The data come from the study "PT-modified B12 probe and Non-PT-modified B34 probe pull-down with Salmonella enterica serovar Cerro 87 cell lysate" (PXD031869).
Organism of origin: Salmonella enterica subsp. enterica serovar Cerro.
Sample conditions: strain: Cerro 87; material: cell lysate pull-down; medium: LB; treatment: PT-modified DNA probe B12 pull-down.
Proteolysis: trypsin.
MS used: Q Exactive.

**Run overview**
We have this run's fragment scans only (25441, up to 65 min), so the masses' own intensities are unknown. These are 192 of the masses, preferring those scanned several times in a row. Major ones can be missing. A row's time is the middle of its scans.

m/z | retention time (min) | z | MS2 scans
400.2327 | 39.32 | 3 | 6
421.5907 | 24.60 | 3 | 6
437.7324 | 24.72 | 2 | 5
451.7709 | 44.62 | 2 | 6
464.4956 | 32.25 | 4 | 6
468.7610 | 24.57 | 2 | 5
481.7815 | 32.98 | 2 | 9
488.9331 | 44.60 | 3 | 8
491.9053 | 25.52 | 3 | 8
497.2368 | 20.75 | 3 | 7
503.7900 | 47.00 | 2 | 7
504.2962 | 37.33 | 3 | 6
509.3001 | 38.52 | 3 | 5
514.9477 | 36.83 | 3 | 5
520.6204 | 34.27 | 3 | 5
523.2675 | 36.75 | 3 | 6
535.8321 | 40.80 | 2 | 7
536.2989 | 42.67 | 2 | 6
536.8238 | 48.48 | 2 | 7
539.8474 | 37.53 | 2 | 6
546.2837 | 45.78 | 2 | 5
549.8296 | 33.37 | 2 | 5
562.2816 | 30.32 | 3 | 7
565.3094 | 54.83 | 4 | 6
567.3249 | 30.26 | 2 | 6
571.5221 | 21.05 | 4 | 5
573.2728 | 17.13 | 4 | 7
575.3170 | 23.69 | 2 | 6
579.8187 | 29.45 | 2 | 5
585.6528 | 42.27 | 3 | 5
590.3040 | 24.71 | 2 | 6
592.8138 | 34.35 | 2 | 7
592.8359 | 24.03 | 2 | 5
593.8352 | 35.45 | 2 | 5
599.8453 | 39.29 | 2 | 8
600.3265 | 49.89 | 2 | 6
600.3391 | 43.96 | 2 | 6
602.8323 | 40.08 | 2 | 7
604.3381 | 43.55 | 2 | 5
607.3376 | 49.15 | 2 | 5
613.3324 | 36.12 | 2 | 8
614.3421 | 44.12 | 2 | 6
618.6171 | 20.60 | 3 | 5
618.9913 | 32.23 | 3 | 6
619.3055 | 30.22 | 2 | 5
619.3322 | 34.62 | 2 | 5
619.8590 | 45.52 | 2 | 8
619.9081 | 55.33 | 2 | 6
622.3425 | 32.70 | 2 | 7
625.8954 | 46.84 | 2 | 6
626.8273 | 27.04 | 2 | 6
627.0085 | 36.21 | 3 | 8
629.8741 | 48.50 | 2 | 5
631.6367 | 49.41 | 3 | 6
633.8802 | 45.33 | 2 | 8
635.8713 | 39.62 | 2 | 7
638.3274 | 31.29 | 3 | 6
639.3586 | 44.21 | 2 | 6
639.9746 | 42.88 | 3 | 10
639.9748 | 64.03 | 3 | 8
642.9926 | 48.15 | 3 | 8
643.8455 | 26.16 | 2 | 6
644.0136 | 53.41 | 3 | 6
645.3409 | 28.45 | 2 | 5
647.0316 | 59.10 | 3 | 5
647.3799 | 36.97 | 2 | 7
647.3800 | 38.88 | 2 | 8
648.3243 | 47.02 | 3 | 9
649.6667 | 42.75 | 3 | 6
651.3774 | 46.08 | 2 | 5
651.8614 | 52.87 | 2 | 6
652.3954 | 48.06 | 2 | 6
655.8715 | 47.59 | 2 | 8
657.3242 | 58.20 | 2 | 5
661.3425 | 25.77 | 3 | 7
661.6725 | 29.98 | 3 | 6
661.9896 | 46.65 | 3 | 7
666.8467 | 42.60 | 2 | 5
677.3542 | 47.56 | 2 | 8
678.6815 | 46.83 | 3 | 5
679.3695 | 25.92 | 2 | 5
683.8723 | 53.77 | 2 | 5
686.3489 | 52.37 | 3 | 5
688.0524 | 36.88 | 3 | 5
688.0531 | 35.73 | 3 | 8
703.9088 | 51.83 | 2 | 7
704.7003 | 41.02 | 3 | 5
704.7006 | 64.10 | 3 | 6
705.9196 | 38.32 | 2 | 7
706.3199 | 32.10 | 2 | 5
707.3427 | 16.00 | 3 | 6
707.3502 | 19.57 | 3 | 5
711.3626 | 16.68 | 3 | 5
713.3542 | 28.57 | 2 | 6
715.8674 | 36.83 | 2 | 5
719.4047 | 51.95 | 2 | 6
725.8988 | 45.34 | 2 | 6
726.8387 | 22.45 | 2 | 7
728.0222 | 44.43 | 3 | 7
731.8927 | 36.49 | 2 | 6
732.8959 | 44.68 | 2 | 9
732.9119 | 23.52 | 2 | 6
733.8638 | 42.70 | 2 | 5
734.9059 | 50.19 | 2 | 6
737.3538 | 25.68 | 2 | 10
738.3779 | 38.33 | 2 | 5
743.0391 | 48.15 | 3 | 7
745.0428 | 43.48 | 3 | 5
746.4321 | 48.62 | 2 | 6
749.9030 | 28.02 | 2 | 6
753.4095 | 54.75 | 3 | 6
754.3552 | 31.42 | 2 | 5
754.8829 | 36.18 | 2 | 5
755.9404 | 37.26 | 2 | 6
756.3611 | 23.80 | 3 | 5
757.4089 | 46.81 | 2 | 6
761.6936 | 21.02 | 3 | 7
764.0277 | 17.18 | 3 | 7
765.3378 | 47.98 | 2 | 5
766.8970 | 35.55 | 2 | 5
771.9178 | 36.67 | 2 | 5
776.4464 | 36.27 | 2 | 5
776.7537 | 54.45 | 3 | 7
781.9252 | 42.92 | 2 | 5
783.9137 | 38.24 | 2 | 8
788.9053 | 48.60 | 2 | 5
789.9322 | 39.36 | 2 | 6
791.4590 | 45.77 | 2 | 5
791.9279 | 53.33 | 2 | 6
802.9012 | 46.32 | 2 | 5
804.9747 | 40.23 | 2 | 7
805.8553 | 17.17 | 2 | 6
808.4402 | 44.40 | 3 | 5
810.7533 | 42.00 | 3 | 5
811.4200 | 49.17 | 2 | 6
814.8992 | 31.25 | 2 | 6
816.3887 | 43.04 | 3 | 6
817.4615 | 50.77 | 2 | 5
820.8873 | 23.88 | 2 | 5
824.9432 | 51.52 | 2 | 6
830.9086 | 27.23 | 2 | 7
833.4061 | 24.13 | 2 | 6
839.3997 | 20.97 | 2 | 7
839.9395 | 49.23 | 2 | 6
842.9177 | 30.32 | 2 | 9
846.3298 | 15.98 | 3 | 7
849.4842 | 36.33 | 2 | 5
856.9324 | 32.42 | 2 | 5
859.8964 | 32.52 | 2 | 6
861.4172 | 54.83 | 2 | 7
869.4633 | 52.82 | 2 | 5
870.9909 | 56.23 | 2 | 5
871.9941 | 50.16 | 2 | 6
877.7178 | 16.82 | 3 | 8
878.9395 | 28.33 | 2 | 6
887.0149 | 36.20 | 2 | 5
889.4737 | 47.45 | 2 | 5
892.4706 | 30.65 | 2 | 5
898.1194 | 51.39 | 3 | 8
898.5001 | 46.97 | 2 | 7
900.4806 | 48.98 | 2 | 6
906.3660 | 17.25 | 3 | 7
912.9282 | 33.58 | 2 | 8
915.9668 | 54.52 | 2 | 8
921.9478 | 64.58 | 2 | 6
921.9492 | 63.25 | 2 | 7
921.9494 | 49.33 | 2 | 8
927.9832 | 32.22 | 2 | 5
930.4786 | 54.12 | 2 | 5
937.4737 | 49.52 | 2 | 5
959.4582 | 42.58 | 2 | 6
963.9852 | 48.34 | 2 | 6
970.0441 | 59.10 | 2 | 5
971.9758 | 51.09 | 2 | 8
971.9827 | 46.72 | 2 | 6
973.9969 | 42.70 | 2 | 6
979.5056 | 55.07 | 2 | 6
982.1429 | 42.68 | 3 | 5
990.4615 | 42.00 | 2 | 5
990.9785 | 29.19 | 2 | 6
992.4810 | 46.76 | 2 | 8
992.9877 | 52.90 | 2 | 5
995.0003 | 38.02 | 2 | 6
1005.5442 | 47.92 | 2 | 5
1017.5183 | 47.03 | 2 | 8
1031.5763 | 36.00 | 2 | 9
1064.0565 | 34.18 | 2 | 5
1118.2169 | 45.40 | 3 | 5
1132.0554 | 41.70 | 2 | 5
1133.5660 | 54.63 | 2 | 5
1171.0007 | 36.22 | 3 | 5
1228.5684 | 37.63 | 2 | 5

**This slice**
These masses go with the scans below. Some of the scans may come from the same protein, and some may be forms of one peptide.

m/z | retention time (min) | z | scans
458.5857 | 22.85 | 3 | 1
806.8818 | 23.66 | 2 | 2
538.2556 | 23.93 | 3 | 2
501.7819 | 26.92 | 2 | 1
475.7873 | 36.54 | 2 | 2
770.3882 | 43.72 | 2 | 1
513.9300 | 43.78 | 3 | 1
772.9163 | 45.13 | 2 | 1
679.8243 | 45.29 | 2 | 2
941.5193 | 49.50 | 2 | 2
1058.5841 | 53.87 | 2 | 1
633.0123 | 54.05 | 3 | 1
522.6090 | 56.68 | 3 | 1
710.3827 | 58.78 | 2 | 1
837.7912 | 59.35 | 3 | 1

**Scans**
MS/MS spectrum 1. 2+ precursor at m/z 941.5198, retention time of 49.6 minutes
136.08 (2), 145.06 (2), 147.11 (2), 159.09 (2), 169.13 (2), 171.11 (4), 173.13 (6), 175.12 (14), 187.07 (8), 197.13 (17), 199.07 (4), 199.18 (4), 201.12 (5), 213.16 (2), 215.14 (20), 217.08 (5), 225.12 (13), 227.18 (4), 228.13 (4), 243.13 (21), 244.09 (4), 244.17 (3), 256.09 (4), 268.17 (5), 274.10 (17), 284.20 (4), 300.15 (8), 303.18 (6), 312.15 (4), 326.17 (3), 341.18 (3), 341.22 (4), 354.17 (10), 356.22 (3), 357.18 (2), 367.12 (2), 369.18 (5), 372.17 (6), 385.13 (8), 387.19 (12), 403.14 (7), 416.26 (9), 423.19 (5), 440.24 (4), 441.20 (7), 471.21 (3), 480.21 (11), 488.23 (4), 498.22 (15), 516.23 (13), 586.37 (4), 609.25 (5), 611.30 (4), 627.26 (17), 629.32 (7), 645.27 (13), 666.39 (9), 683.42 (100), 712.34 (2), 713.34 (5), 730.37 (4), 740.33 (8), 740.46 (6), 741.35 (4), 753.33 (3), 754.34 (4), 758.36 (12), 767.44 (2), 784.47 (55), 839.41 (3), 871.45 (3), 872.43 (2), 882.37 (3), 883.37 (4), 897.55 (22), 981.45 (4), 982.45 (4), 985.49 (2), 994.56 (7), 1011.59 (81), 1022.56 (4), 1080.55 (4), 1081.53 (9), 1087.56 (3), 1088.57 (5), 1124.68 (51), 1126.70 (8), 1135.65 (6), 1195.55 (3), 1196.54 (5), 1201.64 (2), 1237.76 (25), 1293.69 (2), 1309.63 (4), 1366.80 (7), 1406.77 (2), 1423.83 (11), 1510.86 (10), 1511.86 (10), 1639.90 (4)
Top candidate: ELESGELINLTPGLLQR
Confidence in the match: secure, 99%
Not ruled out: n/a
Protein: HTH-type transcriptional regulator ArgP (argP, P58509)
Assigned peaks: 683.42: y6, 1011.59: y9, 784.47: y7, 1124.68: y10, 1237.76: y11, 897.55: y8, 243.13: b2, 215.14: a2, 274.10: internal ESG, 627.26: b6-H2O, 498.22: b5-H2O, 175.12: y1, 645.27: b6, 225.12: b2-H2O, 516.23: b5, 387.19: internal LESG, 758.36: b7, 1423.83: y13, 1511.86: y14 13C, 1510.86: y14, 354.17: b3-H2O, 416.26: y3, 666.39: y6-NH3, 1081.53: b10-NH3, 187.07: internal GE, 300.15: internal GEL, 1366.80: y12, 403.14: internal ESGE, 441.20: b4-H2O, 994.56: y9-NH3, 372.17: b3, 303.18: y2, 268.17: internal PGL, 217.08: internal ES, 228.13: internal IN, 199.07: internal ES-H2O, 341.22: internal LIN, 730.37: a7, 171.11: internal GL, 284.20: internal GLL, 1080.55: b10-H2O, 586.37: y5, 1639.90: y15, 227.18: internal LI, 488.23: a5, 199.18: internal LI-CO, 256.09: internal ESG-H2O, 871.45: b8, 356.22: internal ELI, 767.44: y7-NH3, 985.49: b9, 145.06: internal SG

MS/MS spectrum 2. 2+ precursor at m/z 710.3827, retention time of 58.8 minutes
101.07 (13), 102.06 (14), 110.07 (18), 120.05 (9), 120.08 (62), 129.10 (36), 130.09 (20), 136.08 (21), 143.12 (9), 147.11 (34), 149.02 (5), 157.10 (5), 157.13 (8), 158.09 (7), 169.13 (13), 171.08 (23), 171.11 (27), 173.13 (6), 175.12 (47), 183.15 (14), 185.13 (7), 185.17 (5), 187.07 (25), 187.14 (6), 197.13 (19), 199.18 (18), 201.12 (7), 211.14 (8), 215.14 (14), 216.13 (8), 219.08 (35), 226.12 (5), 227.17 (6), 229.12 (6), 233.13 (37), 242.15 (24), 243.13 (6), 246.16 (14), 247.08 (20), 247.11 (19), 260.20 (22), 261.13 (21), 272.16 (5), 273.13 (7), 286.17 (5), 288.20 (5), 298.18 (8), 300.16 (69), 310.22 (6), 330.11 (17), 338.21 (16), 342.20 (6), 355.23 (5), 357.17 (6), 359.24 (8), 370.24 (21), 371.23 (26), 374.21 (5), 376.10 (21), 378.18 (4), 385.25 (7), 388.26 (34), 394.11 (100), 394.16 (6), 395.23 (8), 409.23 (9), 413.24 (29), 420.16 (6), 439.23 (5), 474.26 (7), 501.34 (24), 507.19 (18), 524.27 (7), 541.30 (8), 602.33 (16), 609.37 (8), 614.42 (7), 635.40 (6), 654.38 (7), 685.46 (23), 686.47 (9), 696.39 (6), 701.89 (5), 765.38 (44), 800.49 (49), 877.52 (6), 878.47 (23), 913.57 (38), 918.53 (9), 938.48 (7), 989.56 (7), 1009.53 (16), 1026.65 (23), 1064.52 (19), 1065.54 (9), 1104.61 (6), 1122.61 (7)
Top candidate: DMM[+15.9949]LLDALIQLK
Confidence in the match: secure, 98%
Not ruled out: n/a
Protein: Succinate dehydrogenase iron-sulfur subunit (sdhB, Q8ZQU2)
Assigned peaks: 394.11: b3, 300.16: internal LDA, 800.49: y7, 913.57: y8, 129.10: y1-H2O, 219.08: a2, 388.26: y3, 147.11: y1, 413.24: internal LLDA, 371.23: y3-NH3, 501.34: y4, 1026.65: y9, 685.46: y6, 260.20: y2, 376.10: b3-H2O, 370.24: y3-H2O, 247.08: b2, 130.09: y1-NH3, 507.19: b4, 330.11: b3-CH4SO, 101.07: Imm-Q, 614.42: y5, 342.20: internal LLD, 374.21: internal M[+15.9949]LL, 355.23: internal LIQ

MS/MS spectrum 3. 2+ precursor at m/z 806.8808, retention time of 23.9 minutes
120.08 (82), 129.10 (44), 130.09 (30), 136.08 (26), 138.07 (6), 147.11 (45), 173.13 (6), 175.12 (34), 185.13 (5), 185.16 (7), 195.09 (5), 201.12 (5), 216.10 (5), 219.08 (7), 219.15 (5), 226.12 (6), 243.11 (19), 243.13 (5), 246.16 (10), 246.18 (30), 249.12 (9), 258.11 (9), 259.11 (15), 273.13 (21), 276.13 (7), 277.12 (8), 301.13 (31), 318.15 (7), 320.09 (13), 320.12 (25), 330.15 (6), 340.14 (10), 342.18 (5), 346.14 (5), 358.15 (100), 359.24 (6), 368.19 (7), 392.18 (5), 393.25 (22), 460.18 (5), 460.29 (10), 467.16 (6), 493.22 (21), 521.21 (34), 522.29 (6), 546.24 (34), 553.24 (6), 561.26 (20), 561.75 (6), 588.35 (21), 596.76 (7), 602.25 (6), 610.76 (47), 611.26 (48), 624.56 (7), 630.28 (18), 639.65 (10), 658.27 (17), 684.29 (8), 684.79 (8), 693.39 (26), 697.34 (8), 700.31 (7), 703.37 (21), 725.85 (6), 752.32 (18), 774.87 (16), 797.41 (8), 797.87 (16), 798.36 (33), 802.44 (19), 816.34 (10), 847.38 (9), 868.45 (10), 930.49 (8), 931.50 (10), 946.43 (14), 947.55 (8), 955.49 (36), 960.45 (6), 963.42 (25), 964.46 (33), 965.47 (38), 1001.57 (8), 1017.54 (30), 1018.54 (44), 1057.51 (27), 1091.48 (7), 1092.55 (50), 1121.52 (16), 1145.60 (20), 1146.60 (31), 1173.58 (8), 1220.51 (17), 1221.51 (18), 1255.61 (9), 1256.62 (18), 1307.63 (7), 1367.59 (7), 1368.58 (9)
Top candidate: YGHYHSAFQEFVK
Confidence in the match: secure, 99%
Not ruled out: n/a
Protein: Protoporphyrinogen IX dehydrogenase [quinone] (hemG, A0A2T9Q4H4)
Assigned peaks: 358.15: b3, 120.08: Imm-F, 1092.55: y9, 611.26: b10++ 13C, 610.76: b10++, 147.11: y1, 129.10: y1-H2O, 955.49: y8, 546.24: b9++, 521.21: b4, 798.36: p-NH3++, 301.13: internal HY, 246.18: y2, 130.09: y1-NH3, 136.08: Imm-Y, 963.42: b8, 393.25: y3, 493.22: a4, 273.13: internal HY-CO, 1221.51: b10 13C, 630.28: a5, 658.27: b5, 1220.51: b10, 797.87: p-H2O++, 259.11: internal EF-H2O, 340.14: b3-H2O, 816.34: b7, 868.45: y7, 249.12: internal EF-CO, 258.11: internal QE, 1255.61: y10, 684.79: b11++ 13C, 684.29: b11++, 797.41: y6, 277.12: internal EF, 1367.59: b11, 276.13: internal FQ, 1091.48: b9, 602.25: b10-NH3++, 522.29: y4, 330.15: a3, 195.09: internal GH

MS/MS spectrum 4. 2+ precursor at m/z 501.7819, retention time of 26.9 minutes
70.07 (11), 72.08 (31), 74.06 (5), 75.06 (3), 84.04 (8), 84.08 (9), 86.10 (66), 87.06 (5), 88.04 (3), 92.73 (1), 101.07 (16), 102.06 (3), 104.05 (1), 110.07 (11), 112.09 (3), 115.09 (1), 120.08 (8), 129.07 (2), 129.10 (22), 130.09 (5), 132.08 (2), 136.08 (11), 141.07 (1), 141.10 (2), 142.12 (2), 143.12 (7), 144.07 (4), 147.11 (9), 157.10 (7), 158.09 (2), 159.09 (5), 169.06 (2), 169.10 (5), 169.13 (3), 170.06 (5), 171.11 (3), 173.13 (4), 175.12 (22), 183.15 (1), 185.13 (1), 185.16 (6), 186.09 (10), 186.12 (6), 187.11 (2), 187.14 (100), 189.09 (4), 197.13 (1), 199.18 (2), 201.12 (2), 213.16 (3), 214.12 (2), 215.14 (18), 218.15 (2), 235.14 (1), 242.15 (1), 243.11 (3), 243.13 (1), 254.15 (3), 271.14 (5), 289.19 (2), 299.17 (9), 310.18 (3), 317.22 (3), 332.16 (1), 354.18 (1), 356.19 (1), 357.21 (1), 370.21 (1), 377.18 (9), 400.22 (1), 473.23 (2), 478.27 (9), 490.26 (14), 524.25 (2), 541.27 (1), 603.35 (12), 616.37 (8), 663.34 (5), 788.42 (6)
Top candidate: TLGQLISDR
Confidence in the match: secure, 99%
Not ruled out: n/a
Protein: Phosphomannomutase (cpsG, A0A3V7NGS9)
Assigned peaks: 187.14: a2, 86.10: Imm-L/I, 175.12: y1, 215.14: b2, 101.07: Imm-Q, 490.26: y4, 603.35: y5, 186.09: internal GQ, 377.18: y3, 299.17: internal LGQ, 84.04: Imm-Q-NH3, 143.12: internal LG-CO, 788.42: y7, 74.06: a1, 173.13: internal IS-CO, 254.15: b3-H2O, 171.11: internal LG, 88.04: Imm-D, 112.09: Imm-R-NH3, 201.12: internal IS, 473.23: y4-NH3, 158.09: y1-NH3, 197.13: b2-H2O, 242.15: internal QL, 400.22: b4

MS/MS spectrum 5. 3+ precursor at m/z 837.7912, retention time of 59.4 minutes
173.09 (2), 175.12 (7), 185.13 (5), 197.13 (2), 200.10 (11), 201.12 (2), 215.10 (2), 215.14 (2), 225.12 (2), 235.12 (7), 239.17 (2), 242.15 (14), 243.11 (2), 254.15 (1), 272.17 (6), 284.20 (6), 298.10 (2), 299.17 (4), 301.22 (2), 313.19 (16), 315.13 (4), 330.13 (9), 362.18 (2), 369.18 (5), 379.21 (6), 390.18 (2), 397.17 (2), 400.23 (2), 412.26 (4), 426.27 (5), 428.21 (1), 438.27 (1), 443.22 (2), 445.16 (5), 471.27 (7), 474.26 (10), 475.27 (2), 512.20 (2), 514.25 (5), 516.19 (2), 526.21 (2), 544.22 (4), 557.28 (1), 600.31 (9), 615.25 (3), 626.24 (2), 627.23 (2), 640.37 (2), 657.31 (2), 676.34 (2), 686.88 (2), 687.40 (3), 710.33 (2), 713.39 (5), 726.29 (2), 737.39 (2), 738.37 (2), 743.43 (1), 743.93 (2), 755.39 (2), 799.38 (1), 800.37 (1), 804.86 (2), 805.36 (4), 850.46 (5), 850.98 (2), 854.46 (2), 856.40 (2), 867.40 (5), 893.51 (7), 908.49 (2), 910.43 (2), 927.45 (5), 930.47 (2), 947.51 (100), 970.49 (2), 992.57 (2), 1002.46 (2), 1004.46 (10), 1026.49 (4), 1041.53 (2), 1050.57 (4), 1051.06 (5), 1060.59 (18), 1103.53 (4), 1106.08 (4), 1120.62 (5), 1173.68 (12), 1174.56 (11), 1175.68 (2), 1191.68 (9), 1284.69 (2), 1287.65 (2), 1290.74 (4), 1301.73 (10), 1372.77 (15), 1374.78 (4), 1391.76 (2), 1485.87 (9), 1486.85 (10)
Top candidate: VAIQADVDDVLAQLIPHIEAQPR
Confidence in the match: secure, 99%
Not ruled out: n/a
Protein: Acetolactate synthase (ilvB, A0A2T9Q3C0)
Assigned peaks: 947.51: y8, 1060.59: y9, 313.19: internal AIQ, 1372.77: y12, 242.15: internal IQ, 1173.68: y10, 200.10: internal QA, 1301.73: y11, 474.26: y8++, 1485.87: y13, 330.13: internal DVD, 600.31: y5, 235.12: internal PH, 175.12: y1, 471.27: y4, 284.20: b3, 272.17: y2, 713.39: y6, 185.13: internal AI, 850.46: y7, 426.27: internal LAQL, 927.45: b9, 445.16: internal DVDD, 315.13: internal QAD, 1106.08: y20-NH3++, 1026.49: b10, 1050.57: y19++, 412.26: b4, 676.34: internal PHIEAQ, 1284.69: y11-NH3, 743.93: y13++ 13C, 443.22: internal DDVL, 930.47: y8-NH3, 215.10: internal DV, 686.88: y12++, 1041.53: y19-H2O++, 910.43: b9-NH3, 400.23: y3, 743.43: y13++, 428.21: internal IQAD

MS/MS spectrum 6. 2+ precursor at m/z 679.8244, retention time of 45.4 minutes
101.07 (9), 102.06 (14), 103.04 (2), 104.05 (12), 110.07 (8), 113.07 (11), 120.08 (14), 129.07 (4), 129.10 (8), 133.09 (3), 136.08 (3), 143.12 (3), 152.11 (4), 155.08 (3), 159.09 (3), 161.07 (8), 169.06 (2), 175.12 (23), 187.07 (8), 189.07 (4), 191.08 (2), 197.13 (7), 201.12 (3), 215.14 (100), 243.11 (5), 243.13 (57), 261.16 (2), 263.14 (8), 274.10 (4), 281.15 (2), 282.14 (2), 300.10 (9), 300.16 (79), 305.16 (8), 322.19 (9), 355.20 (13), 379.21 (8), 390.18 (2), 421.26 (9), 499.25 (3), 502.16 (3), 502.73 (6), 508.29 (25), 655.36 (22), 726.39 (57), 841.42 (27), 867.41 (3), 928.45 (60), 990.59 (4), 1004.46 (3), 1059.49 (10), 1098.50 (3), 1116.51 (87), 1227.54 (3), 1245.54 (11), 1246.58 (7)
Top candidate: LEGMSDAFSVFR
Confidence in the match: secure, 99%
Not ruled out: n/a
Protein: Succinate dehydrogenase iron-sulfur subunit (sdhB, Q8ZQU2)
Assigned peaks: 215.14: a2, 1116.51: y10, 300.16: b3, 928.45: y8, 243.13: b2, 726.39: y6, 841.42: y7, 508.29: y4, 175.12: y1, 655.36: y5, 120.08: Imm-F, 102.06: Imm-E, 104.05: Imm-M, 1059.49: y9, 322.19: y2, 421.26: y3, 161.07: internal GM-CO, 305.16: y2-NH3, 187.07: internal EG, 189.07: internal GM, 274.10: internal SDA, 1227.54: y11-H2O, 1098.50: y10-H2O, 282.14: b3-H2O, 169.06: internal EG-H2O

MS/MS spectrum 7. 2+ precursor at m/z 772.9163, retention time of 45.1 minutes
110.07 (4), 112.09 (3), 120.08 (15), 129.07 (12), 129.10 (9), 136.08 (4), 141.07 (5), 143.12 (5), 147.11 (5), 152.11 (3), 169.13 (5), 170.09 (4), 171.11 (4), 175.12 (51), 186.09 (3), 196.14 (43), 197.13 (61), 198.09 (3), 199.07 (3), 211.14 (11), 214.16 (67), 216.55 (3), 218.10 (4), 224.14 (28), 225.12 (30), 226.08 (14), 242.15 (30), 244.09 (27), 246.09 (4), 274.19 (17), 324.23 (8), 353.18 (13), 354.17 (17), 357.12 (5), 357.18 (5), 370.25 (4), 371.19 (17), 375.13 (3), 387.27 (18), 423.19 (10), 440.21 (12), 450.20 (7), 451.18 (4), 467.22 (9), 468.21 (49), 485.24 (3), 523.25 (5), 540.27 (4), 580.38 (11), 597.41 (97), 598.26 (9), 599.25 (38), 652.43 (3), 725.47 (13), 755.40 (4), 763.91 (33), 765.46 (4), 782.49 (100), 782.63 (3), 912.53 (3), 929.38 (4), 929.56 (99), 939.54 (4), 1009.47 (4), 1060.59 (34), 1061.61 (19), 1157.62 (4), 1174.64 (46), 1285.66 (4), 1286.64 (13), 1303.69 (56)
Top candidate: QLENMFGQPLLVR
Confidence in the match: secure, 99%
Not ruled out: n/a
Protein: HTH-type transcriptional regulator ArgP (argP, P58509)
Assigned peaks: 782.49: y7, 929.56: y8, 597.41: y5, 214.16: a2, 1303.69: y11, 175.12: y1, 468.21: b4-NH3, 1174.64: y10, 599.25: b5-NH3, 1060.59: y9, 763.91: p-H2O++, 225.12: b2-NH3, 242.15: b2, 224.14: b2-H2O, 244.09: internal EN, 387.27: y3, 354.17: b3-NH3, 371.19: b3, 274.19: y2, 120.08: Imm-F, 226.08: internal EN-H2O, 725.47: y6, 353.18: b3-H2O, 580.38: y5-NH3, 211.14: internal PL, 467.22: b4-H2O, 598.26: b5-H2O, 324.23: internal PLL, 357.18: internal LEN, 357.12: internal ENM-H2O, 765.46: y7-NH3, 1157.62: y10-NH3, 246.09: internal NM, 370.25: y3-NH3, 218.10: internal NM-CO, 485.24: b4, 375.13: internal ENM, 912.53: y8-NH3, 186.09: internal GQ, 112.09: Imm-R-NH3

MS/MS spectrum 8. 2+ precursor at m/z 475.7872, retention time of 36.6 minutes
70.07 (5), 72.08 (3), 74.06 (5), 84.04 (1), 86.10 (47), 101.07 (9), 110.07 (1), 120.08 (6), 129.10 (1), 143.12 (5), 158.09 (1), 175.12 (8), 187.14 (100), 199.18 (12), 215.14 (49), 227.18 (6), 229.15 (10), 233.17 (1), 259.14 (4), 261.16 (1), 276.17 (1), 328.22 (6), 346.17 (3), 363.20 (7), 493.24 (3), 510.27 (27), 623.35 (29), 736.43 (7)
Top candidate: TLILFSTR
Confidence in the match: secure, 99%
Not ruled out: n/a
Protein: Protoporphyrinogen IX dehydrogenase [quinone] (hemG, A0A2T9Q4H4)
Assigned peaks: 187.14: a2, 215.14: b2, 86.10: Imm-L/I, 623.35: y5, 510.27: y4, 199.18: internal LI-CO, 175.12: y1, 736.43: y6, 363.20: y3, 227.18: internal LI, 328.22: b3, 120.08: Imm-F, 74.06: a1, 259.14: y2-NH3, 493.24: y4-NH3, 346.17: y3-NH3, 158.09: y1-NH3, 261.16: internal LF, 233.17: internal LF-CO, 276.17: y2

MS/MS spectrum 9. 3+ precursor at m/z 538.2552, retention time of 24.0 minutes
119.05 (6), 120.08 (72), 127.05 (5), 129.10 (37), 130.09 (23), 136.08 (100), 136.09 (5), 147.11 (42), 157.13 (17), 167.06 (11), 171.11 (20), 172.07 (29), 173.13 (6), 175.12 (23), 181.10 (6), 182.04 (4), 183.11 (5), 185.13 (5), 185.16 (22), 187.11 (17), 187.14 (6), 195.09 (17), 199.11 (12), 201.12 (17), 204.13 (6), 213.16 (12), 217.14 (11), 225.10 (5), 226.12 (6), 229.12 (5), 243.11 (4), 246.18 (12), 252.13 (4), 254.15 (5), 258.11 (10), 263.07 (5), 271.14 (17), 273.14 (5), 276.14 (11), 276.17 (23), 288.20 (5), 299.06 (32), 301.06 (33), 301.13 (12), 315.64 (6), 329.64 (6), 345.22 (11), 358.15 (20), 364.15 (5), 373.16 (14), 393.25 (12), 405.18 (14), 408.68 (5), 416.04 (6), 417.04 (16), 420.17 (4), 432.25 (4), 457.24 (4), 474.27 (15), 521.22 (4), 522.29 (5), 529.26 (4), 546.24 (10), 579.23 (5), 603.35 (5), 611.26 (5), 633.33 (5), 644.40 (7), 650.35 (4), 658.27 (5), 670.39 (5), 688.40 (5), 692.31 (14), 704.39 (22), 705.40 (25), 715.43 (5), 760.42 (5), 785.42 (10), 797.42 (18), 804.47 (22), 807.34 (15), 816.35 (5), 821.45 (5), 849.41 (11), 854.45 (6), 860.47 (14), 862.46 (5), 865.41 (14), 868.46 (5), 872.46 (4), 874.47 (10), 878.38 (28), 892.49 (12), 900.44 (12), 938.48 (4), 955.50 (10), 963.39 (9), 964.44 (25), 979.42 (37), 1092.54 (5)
Same neutral mass as scan 3, at another charge and at about the same time. The peaks in common include that scan's y1, y2, y3, y4, y6, y7, y8 and y9.
Top candidate: YGHYHSAFQEFVK
Confidence in the match: secure, 99%
Not ruled out: n/a
Protein: Protoporphyrinogen IX dehydrogenase [quinone] (hemG, A0A2T9Q4H4)
Assigned peaks: 136.08: Imm-Y, 120.08: Imm-F, 147.11: y1, 129.10: y1-H2O, 130.09: y1-NH3, 358.15: b3, 797.42: y6, 373.16: b6++, 405.18: internal FQE, 393.25: y3, 246.18: y2, 955.50: y8, 546.24: b9++, 329.64: b5++, 633.33: y5-NH3, 816.35: b7, 658.27: b5, 522.29: y4, 1092.54: y9, 364.15: b6-H2O++, 408.68: b7++, 868.46: y7, 650.35: y5, 521.22: b4

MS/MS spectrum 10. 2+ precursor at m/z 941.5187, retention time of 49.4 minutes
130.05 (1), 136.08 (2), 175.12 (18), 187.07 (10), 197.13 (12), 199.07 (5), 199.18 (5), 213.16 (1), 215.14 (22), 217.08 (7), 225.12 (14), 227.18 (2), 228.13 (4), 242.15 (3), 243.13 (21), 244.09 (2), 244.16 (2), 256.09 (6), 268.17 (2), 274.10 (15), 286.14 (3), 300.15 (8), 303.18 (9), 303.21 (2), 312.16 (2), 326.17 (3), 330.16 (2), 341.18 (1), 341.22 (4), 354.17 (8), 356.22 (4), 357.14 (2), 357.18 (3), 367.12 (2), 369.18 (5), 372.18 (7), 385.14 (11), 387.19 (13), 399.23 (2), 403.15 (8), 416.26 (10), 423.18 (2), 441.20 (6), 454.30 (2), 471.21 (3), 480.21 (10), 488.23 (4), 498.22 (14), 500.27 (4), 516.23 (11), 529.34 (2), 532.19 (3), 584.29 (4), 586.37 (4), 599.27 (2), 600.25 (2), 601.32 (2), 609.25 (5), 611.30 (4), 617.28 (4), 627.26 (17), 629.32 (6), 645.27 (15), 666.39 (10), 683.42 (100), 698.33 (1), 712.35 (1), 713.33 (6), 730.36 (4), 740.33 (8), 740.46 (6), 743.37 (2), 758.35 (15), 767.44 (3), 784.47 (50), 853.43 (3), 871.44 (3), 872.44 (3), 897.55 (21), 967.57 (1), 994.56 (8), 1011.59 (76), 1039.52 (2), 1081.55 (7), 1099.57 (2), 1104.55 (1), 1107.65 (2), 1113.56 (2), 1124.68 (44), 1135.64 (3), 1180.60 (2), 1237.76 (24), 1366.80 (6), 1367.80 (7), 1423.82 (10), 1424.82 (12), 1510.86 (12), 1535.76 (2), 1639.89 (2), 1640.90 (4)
The same precursor as scan 1 and at about the same time. Shared peaks include that scan's y8, y9, y10, y11, y12, y13, y14 and y15.
Top candidate: ELESGELINLTPGLLQR
Confidence in the match: secure, 99%
Not ruled out: n/a
Protein: HTH-type transcriptional regulator ArgP (argP, P58509)
Assigned peaks: 683.42: y6, 1011.59: y9, 784.47: y7, 1124.68: y10, 1237.76: y11, 215.14: a2, 897.55: y8, 243.13: b2, 175.12: y1, 627.26: b6-H2O, 274.10: internal ESG, 758.35: b7, 645.27: b6, 498.22: b5-H2O, 225.12: b2-H2O, 387.19: internal LESG, 1510.86: y14, 1424.82: y13 13C, 516.23: b5, 666.39: y6-NH3, 1423.82: y13, 416.26: y3, 187.07: internal GE, 303.18: y2, 994.56: y9-NH3, 403.15: internal ESGE, 300.15: internal GEL, 354.17: b3-H2O, 372.18: b3, 217.08: internal ES, 1081.55: b10-NH3, 1367.80: y12 13C, 1366.80: y12, 256.09: internal ESG-H2O, 441.20: b4-H2O, 199.07: internal ES-H2O, 199.18: internal LI-CO, 341.22: internal LIN, 488.23: a5, 730.36: a7, 228.13: internal IN, 617.28: a6, 356.22: internal ELI, 586.37: y5, 872.44: b8 13C, 242.15: internal LQ, 871.44: b8, 853.43: b8-H2O, 767.44: y7-NH3, 330.16: internal LES, 268.17: internal PGL, 399.23: y3-NH3, 529.34: y4, 1639.89: y15, 227.18: internal LI, 312.16: internal LES-H2O, 1107.65: y10-NH3, 454.30: internal LINL

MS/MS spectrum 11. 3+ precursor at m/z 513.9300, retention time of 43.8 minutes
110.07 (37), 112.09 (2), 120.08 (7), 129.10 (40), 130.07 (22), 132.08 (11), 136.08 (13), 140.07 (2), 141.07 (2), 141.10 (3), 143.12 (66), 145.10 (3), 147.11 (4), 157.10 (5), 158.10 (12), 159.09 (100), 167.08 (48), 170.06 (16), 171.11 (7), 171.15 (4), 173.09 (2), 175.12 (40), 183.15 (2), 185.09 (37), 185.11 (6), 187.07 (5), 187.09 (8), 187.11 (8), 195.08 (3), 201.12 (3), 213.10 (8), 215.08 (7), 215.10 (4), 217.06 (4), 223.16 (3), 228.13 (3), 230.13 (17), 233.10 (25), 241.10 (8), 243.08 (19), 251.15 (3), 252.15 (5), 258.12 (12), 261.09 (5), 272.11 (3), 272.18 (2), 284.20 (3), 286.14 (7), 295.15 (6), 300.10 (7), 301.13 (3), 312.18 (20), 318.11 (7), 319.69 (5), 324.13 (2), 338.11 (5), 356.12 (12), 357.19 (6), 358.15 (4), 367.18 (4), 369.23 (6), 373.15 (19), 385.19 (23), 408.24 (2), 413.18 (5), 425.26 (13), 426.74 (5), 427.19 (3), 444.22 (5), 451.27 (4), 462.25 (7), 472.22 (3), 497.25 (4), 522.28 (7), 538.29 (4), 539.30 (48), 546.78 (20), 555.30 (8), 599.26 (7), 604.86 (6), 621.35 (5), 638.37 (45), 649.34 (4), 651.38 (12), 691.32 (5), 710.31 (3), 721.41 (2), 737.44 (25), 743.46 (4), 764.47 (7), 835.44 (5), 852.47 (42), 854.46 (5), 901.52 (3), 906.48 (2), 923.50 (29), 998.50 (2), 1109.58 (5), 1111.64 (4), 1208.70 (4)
Top candidate: EMGIWADVVNLHR
Confidence in the match: secure, 99%
Not ruled out: n/a
Protein: Protoporphyrinogen IX dehydrogenase [quinone] (hemG, A0A2T9Q4H4)
Assigned peaks: 159.09: Imm-W, 143.12: internal GI-CO, 539.30: y4, 638.37: y5, 852.47: y7, 175.12: y1, 110.07: Imm-H, 923.50: y8, 737.44: y6, 233.10: a2, 312.18: y2, 546.78: y9-NH3++, 243.08: b2-H2O, 373.15: internal WAD, 230.13: internal WA-CO, 425.26: y3, 258.12: internal WA, 187.11: internal DV-CO, 555.30: y9++, 522.28: y4-NH3, 462.25: y8++, 318.11: b3, 286.14: internal ADV, 171.11: internal GI, 599.26: b5-H2O, 300.10: b3-H2O, 295.15: y2-NH3, 369.23: y6++, 357.19: internal GIW, 426.74: y7++, 1109.58: y9, 621.35: y5-NH3, 835.44: y7-NH3, 187.07: internal AD, 261.09: b2, 413.18: b4-H2O, 319.69: y5++, 215.10: internal DV, 223.16: internal LH-CO, 251.15: internal LH, 472.22: internal WADV, 228.13: internal NL, 408.24: y3-NH3, 906.48: y8-NH3, 112.09: Imm-R-NH3

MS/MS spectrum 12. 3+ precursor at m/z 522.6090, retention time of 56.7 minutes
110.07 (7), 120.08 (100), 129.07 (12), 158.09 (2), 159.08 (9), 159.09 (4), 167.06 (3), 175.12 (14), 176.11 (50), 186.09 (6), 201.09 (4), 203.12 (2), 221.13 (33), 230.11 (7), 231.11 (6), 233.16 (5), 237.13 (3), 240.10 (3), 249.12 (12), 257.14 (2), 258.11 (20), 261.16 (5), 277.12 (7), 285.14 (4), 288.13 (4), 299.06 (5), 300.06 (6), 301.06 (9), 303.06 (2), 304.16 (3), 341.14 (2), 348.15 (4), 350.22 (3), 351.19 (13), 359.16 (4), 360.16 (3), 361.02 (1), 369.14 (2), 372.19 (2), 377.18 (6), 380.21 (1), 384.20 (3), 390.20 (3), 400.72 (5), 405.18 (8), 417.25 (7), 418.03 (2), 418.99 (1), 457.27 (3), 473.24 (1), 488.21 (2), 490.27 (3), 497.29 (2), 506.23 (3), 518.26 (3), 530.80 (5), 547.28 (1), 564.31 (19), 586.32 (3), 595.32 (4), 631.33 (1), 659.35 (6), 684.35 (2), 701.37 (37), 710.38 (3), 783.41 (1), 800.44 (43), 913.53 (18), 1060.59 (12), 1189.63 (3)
Top candidate: FTGAEFIVHFLER
Confidence in the match: secure, 99%
Not ruled out: n/a
Protein: Acetolactate synthase (ilvB, A0A2T9Q3C0)
Assigned peaks: 120.08: Imm-F, 800.44: y6, 701.37: y5, 221.13: a2, 258.11: internal GAE, 564.31: y4, 913.53: y7, 175.12: y1, 351.19: y5++, 1060.59: y8, 129.07: internal GA, 249.12: b2, 159.08: internal TG, 405.18: internal GAEF, 110.07: Imm-H, 230.11: internal TGA, 417.25: y3, 277.12: internal EF, 231.11: b2-H2O, 659.35: y11++, 377.18: b4, 530.80: y8++, 233.16: internal FI-CO, 400.72: y6++, 261.16: internal FI, 359.16: internal TGAE, 201.09: internal AE, 285.14: internal HF, 288.13: b3-H2O, 595.32: y9++, 348.15: internal AEF, 1189.63: y9, 237.13: internal VH, 390.20: internal EFI, 304.16: y2, 384.20: internal VHF, 506.23: b5, 240.10: internal GAE-H2O, 350.22: internal IVH, 457.27: y7++, 586.32: y9-H2O++, 684.35: y5-NH3, 257.14: internal HF-CO, 372.19: internal EFI-H2O, 158.09: y1-NH3, 497.29: internal FIVH, 547.28: y4-NH3, 783.41: y6-NH3

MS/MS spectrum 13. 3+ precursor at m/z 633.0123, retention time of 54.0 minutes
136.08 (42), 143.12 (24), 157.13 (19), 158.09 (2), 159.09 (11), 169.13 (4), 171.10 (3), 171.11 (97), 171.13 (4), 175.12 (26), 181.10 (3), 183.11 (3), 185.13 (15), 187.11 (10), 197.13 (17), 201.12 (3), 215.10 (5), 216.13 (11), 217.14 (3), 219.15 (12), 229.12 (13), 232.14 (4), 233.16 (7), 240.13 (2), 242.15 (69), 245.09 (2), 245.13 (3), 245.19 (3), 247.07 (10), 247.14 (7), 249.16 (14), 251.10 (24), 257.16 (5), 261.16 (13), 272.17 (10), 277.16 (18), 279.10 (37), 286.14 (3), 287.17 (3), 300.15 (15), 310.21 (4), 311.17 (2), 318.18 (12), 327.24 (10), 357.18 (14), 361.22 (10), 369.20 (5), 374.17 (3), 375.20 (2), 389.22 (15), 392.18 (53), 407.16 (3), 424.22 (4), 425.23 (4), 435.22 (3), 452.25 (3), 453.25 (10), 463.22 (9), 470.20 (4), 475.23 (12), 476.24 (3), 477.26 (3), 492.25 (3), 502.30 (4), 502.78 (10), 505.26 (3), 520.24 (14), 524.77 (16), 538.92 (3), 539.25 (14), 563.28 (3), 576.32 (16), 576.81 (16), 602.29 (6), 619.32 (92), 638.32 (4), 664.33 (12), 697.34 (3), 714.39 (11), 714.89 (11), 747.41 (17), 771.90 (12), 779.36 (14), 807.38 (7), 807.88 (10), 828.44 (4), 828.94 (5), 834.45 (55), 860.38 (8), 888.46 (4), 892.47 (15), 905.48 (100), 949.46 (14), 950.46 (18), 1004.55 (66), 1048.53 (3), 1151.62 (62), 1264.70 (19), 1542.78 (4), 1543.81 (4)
Top candidate: LGALDYLFVASKPFAER
Confidence in the match: secure, 99%
Not ruled out: n/a
Protein: HTH-type transcriptional regulator ArgP (argP, P58509)
Assigned peaks: 905.48: y8, 171.11: b2, 619.32: y5, 242.15: b3, 1004.55: y9, 1151.62: y10, 834.45: y7, 392.18: internal LDY, 136.08: Imm-Y, 279.10: internal DY, 175.12: y1, 251.10: internal DY-CO, 143.12: a2, 157.13: internal AL-CO, 1264.70: y11, 277.16: internal YL, 747.41: y6, 576.81: y10++ 13C, 576.32: y10++, 892.47: y16++, 185.13: internal AL, 300.15: internal ALD, 249.16: internal YL-CO, 539.25: internal DYLF, 357.18: internal GALD, 261.16: internal LF, 229.12: internal LD, 219.15: internal FV-CO, 318.18: internal FVA, 771.90: y13++, 714.89: y12++ 13C, 216.13: internal SK, 714.39: y12++, 453.25: y8++, 502.78: y9++, 463.22: internal ALDY, 247.14: internal FV, 233.16: internal LF-CO, 602.29: y5-NH3, 828.94: y14++ 13C, 424.22: internal YLF, 888.46: y8-NH3, 828.44: y14++, 1542.78: y13, 287.17: internal ASK, 217.14: internal PF-CO, 452.25: b5-H2O, 505.26: internal LDYL, 201.12: internal LD-CO, 245.13: internal PF, 158.09: y1-NH3, 375.20: y3
Likely co-fragmented peptide: FGWPM[+15.9949]GPAYLMDVVGIDTGHHGR/4 at m/z 633.05, with 232.14: y2, 369.20: y3, 563.28: y5, 664.33: y6, 779.36: y7, 949.46: y9, 1048.53: y10

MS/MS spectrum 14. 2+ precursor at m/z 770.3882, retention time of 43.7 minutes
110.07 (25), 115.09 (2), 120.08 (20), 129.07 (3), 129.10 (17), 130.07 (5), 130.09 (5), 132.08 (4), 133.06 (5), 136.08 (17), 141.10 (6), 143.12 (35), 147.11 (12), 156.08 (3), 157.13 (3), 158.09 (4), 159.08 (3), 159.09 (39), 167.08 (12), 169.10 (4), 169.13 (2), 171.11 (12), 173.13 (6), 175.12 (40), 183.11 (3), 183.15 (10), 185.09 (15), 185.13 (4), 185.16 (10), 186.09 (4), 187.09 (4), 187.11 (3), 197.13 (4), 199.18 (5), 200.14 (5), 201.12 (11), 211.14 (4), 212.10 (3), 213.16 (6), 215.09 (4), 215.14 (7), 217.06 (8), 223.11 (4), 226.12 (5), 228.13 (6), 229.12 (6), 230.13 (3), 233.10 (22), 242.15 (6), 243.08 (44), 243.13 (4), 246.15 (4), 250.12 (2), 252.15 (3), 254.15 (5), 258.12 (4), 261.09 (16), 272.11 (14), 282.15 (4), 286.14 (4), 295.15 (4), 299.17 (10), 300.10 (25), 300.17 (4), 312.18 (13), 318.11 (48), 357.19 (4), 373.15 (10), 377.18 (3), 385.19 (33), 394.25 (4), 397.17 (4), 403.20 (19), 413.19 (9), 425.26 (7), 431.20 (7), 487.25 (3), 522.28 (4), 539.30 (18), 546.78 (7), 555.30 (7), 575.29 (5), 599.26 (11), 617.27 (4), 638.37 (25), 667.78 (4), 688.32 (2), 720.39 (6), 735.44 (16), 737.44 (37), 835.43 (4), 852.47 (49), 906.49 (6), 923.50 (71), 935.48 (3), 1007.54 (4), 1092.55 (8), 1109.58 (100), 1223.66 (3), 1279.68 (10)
The same neutral mass as scan 11, at another charge and at about the same time. The peaks in common include that scan's y3, y4, y5, y6, y7, y8, y9 and y9++.
Top candidate: EMGIWADVVNLHR
Confidence in the match: secure, 99%
Not ruled out: n/a
Protein: Protoporphyrinogen IX dehydrogenase [quinone] (hemG, A0A2T9Q4H4)
Assigned peaks: 1109.58: y9, 923.50: y8, 852.47: y7, 318.11: b3, 243.08: b2-H2O, 175.12: y1, 159.09: Imm-W, 737.44: y6, 143.12: internal GI-CO, 300.10: b3-H2O, 638.37: y5, 110.07: Imm-H, 233.10: a2, 403.20: a4, 539.30: y4, 261.09: b2, 312.18: y2, 171.11: internal GI, 599.26: b5-H2O, 1279.68: y11, 373.15: internal WAD, 413.19: b4-H2O, 1092.55: y9-NH3, 425.26: y3, 555.30: y9++, 431.20: b4, 546.78: y9-NH3++, 228.13: internal NL, 200.14: internal NL-CO, 300.17: internal IW, 617.27: b5, 286.14: internal ADV, 258.12: internal WA, 158.09: y1-NH3, 357.19: internal GIW, 522.28: y4-NH3, 295.15: y2-NH3, 230.13: internal WA-CO, 688.32: b6

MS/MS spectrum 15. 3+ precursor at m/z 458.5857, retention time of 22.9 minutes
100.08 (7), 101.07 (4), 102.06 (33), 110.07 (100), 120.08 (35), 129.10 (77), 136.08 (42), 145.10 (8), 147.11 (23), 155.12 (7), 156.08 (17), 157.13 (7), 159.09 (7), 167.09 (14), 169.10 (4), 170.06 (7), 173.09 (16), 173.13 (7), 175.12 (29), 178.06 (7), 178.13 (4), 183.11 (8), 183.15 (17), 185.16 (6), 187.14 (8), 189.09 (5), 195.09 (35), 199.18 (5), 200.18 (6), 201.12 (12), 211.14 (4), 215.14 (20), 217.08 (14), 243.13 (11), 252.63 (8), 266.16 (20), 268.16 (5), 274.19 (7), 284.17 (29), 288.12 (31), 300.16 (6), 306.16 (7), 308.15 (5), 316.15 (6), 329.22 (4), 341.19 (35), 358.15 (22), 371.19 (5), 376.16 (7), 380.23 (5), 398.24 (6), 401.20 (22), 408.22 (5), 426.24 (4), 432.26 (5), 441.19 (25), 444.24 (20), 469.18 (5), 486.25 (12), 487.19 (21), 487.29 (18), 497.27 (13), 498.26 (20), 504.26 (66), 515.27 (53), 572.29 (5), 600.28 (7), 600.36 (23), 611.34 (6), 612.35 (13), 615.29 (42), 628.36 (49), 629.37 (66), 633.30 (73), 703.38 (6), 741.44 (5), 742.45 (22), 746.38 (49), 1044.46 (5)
Top candidate: KVTDALLEYGHK
Confidence in the match: secure, 99%
Not ruled out: n/a
Protein: HTH-type transcriptional regulator ArgP (argP, P58509)
Assigned peaks: 110.07: Imm-H, 129.10: y1-H2O, 633.30: y5, 504.26: y4, 515.27: b5, 746.38: y6, 628.36: b6, 136.08: Imm-Y, 615.29: y5-H2O, 341.19: y3, 195.09: internal GH, 102.06: Imm-E, 288.12: internal TDA, 284.17: y2, 147.11: y1, 358.15: internal YGH, 401.20: internal TDAL, 487.19: internal EYGH, 444.24: b4, 215.14: internal LE-CO, 266.16: y2-H2O, 498.26: b5-NH3, 487.29: a5, 217.08: internal TD, 167.09: internal GH-CO, 497.27: b5-H2O, 486.25: y4-H2O, 201.12: internal VT, 243.13: internal LE, 252.63: y4++, 183.11: internal VT-H2O, 173.13: internal VT-CO, 300.16: internal DAL, 316.15: internal VTD, 611.34: b6-NH3, 200.18: a2, 308.15: y5-H2O++, 741.44: b7, 189.09: internal TD-CO, 211.14: b2-NH3, 426.24: b4-H2O, 329.22: b3

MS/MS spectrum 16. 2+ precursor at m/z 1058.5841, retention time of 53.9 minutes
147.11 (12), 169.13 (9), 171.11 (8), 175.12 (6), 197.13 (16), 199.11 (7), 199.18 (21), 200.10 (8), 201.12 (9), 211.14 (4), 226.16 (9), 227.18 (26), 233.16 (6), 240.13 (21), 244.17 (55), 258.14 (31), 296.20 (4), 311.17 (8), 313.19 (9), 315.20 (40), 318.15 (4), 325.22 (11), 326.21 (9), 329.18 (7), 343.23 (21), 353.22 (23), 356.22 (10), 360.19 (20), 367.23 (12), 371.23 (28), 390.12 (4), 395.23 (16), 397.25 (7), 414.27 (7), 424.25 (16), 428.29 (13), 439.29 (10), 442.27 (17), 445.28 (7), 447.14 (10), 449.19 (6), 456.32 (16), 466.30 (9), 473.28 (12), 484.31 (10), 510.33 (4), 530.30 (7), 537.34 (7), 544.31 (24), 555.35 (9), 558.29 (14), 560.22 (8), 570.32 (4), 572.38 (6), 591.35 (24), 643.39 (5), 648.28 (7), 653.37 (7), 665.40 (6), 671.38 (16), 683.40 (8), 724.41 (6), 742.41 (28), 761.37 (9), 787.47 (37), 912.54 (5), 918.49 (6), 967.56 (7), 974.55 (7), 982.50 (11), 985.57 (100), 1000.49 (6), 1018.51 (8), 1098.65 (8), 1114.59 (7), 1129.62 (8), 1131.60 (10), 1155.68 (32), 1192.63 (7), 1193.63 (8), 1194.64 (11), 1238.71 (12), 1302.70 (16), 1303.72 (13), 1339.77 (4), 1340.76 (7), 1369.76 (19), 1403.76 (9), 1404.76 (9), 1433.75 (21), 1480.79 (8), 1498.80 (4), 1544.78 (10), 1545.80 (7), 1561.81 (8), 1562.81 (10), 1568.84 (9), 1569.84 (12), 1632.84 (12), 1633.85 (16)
Top candidate: no confident match

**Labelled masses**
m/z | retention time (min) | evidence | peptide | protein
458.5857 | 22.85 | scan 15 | KVTDALLEYGHK | argP
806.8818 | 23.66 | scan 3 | YGHYHSAFQEFVK | hemG
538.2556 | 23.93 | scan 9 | YGHYHSAFQEFVK | hemG
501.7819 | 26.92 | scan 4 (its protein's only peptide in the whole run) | TLGQLISDR | cpsG (rests on one peptide)
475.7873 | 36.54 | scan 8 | TLILFSTR | hemG
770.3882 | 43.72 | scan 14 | EMGIWADVVNLHR | hemG
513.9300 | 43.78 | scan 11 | EMGIWADVVNLHR | hemG
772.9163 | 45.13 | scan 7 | QLENMFGQPLLVR | argP
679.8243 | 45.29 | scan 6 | LEGMSDAFSVFR | sdhB
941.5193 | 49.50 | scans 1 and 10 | ELESGELINLTPGLLQR | argP
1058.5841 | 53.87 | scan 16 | unlabelled | -
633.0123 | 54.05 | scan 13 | LGALDYLFVASKPFAER | argP
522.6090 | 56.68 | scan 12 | FTGAEFIVHFLER | ilvB
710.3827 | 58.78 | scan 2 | DMM[+15.9949]LLDALIQLK | sdhB
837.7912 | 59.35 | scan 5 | VAIQADVDDVLAQLIPHIEAQPR | ilvB

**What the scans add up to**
- Scans 1, 7, 10, 13 and 15: 4 peptides of HTH-type transcriptional regulator ArgP (argP, P58509). These scans cover residues 41-53, 159-175, 248-264 and 281-292 of its 297 residues.
- Scans 2 and 6: 2 peptides of Succinate dehydrogenase iron-sulfur subunit (sdhB, Q8ZQU2). These scans cover residues 32-43 and 194-205 of its 238 residues.
- Scans 3, 8, 9, 11 and 14: 3 peptides of Protoporphyrinogen IX dehydrogenase [quinone] (hemG, A0A2T9Q4H4). These scans cover residues 3-10, 27-39 and 59-71 of its 181 residues.
- Scans 5 and 12: 2 peptides of Acetolactate synthase (ilvB, A0A2T9Q3C0). These scans cover residues 13-25 and 321-343 of its 562 residues.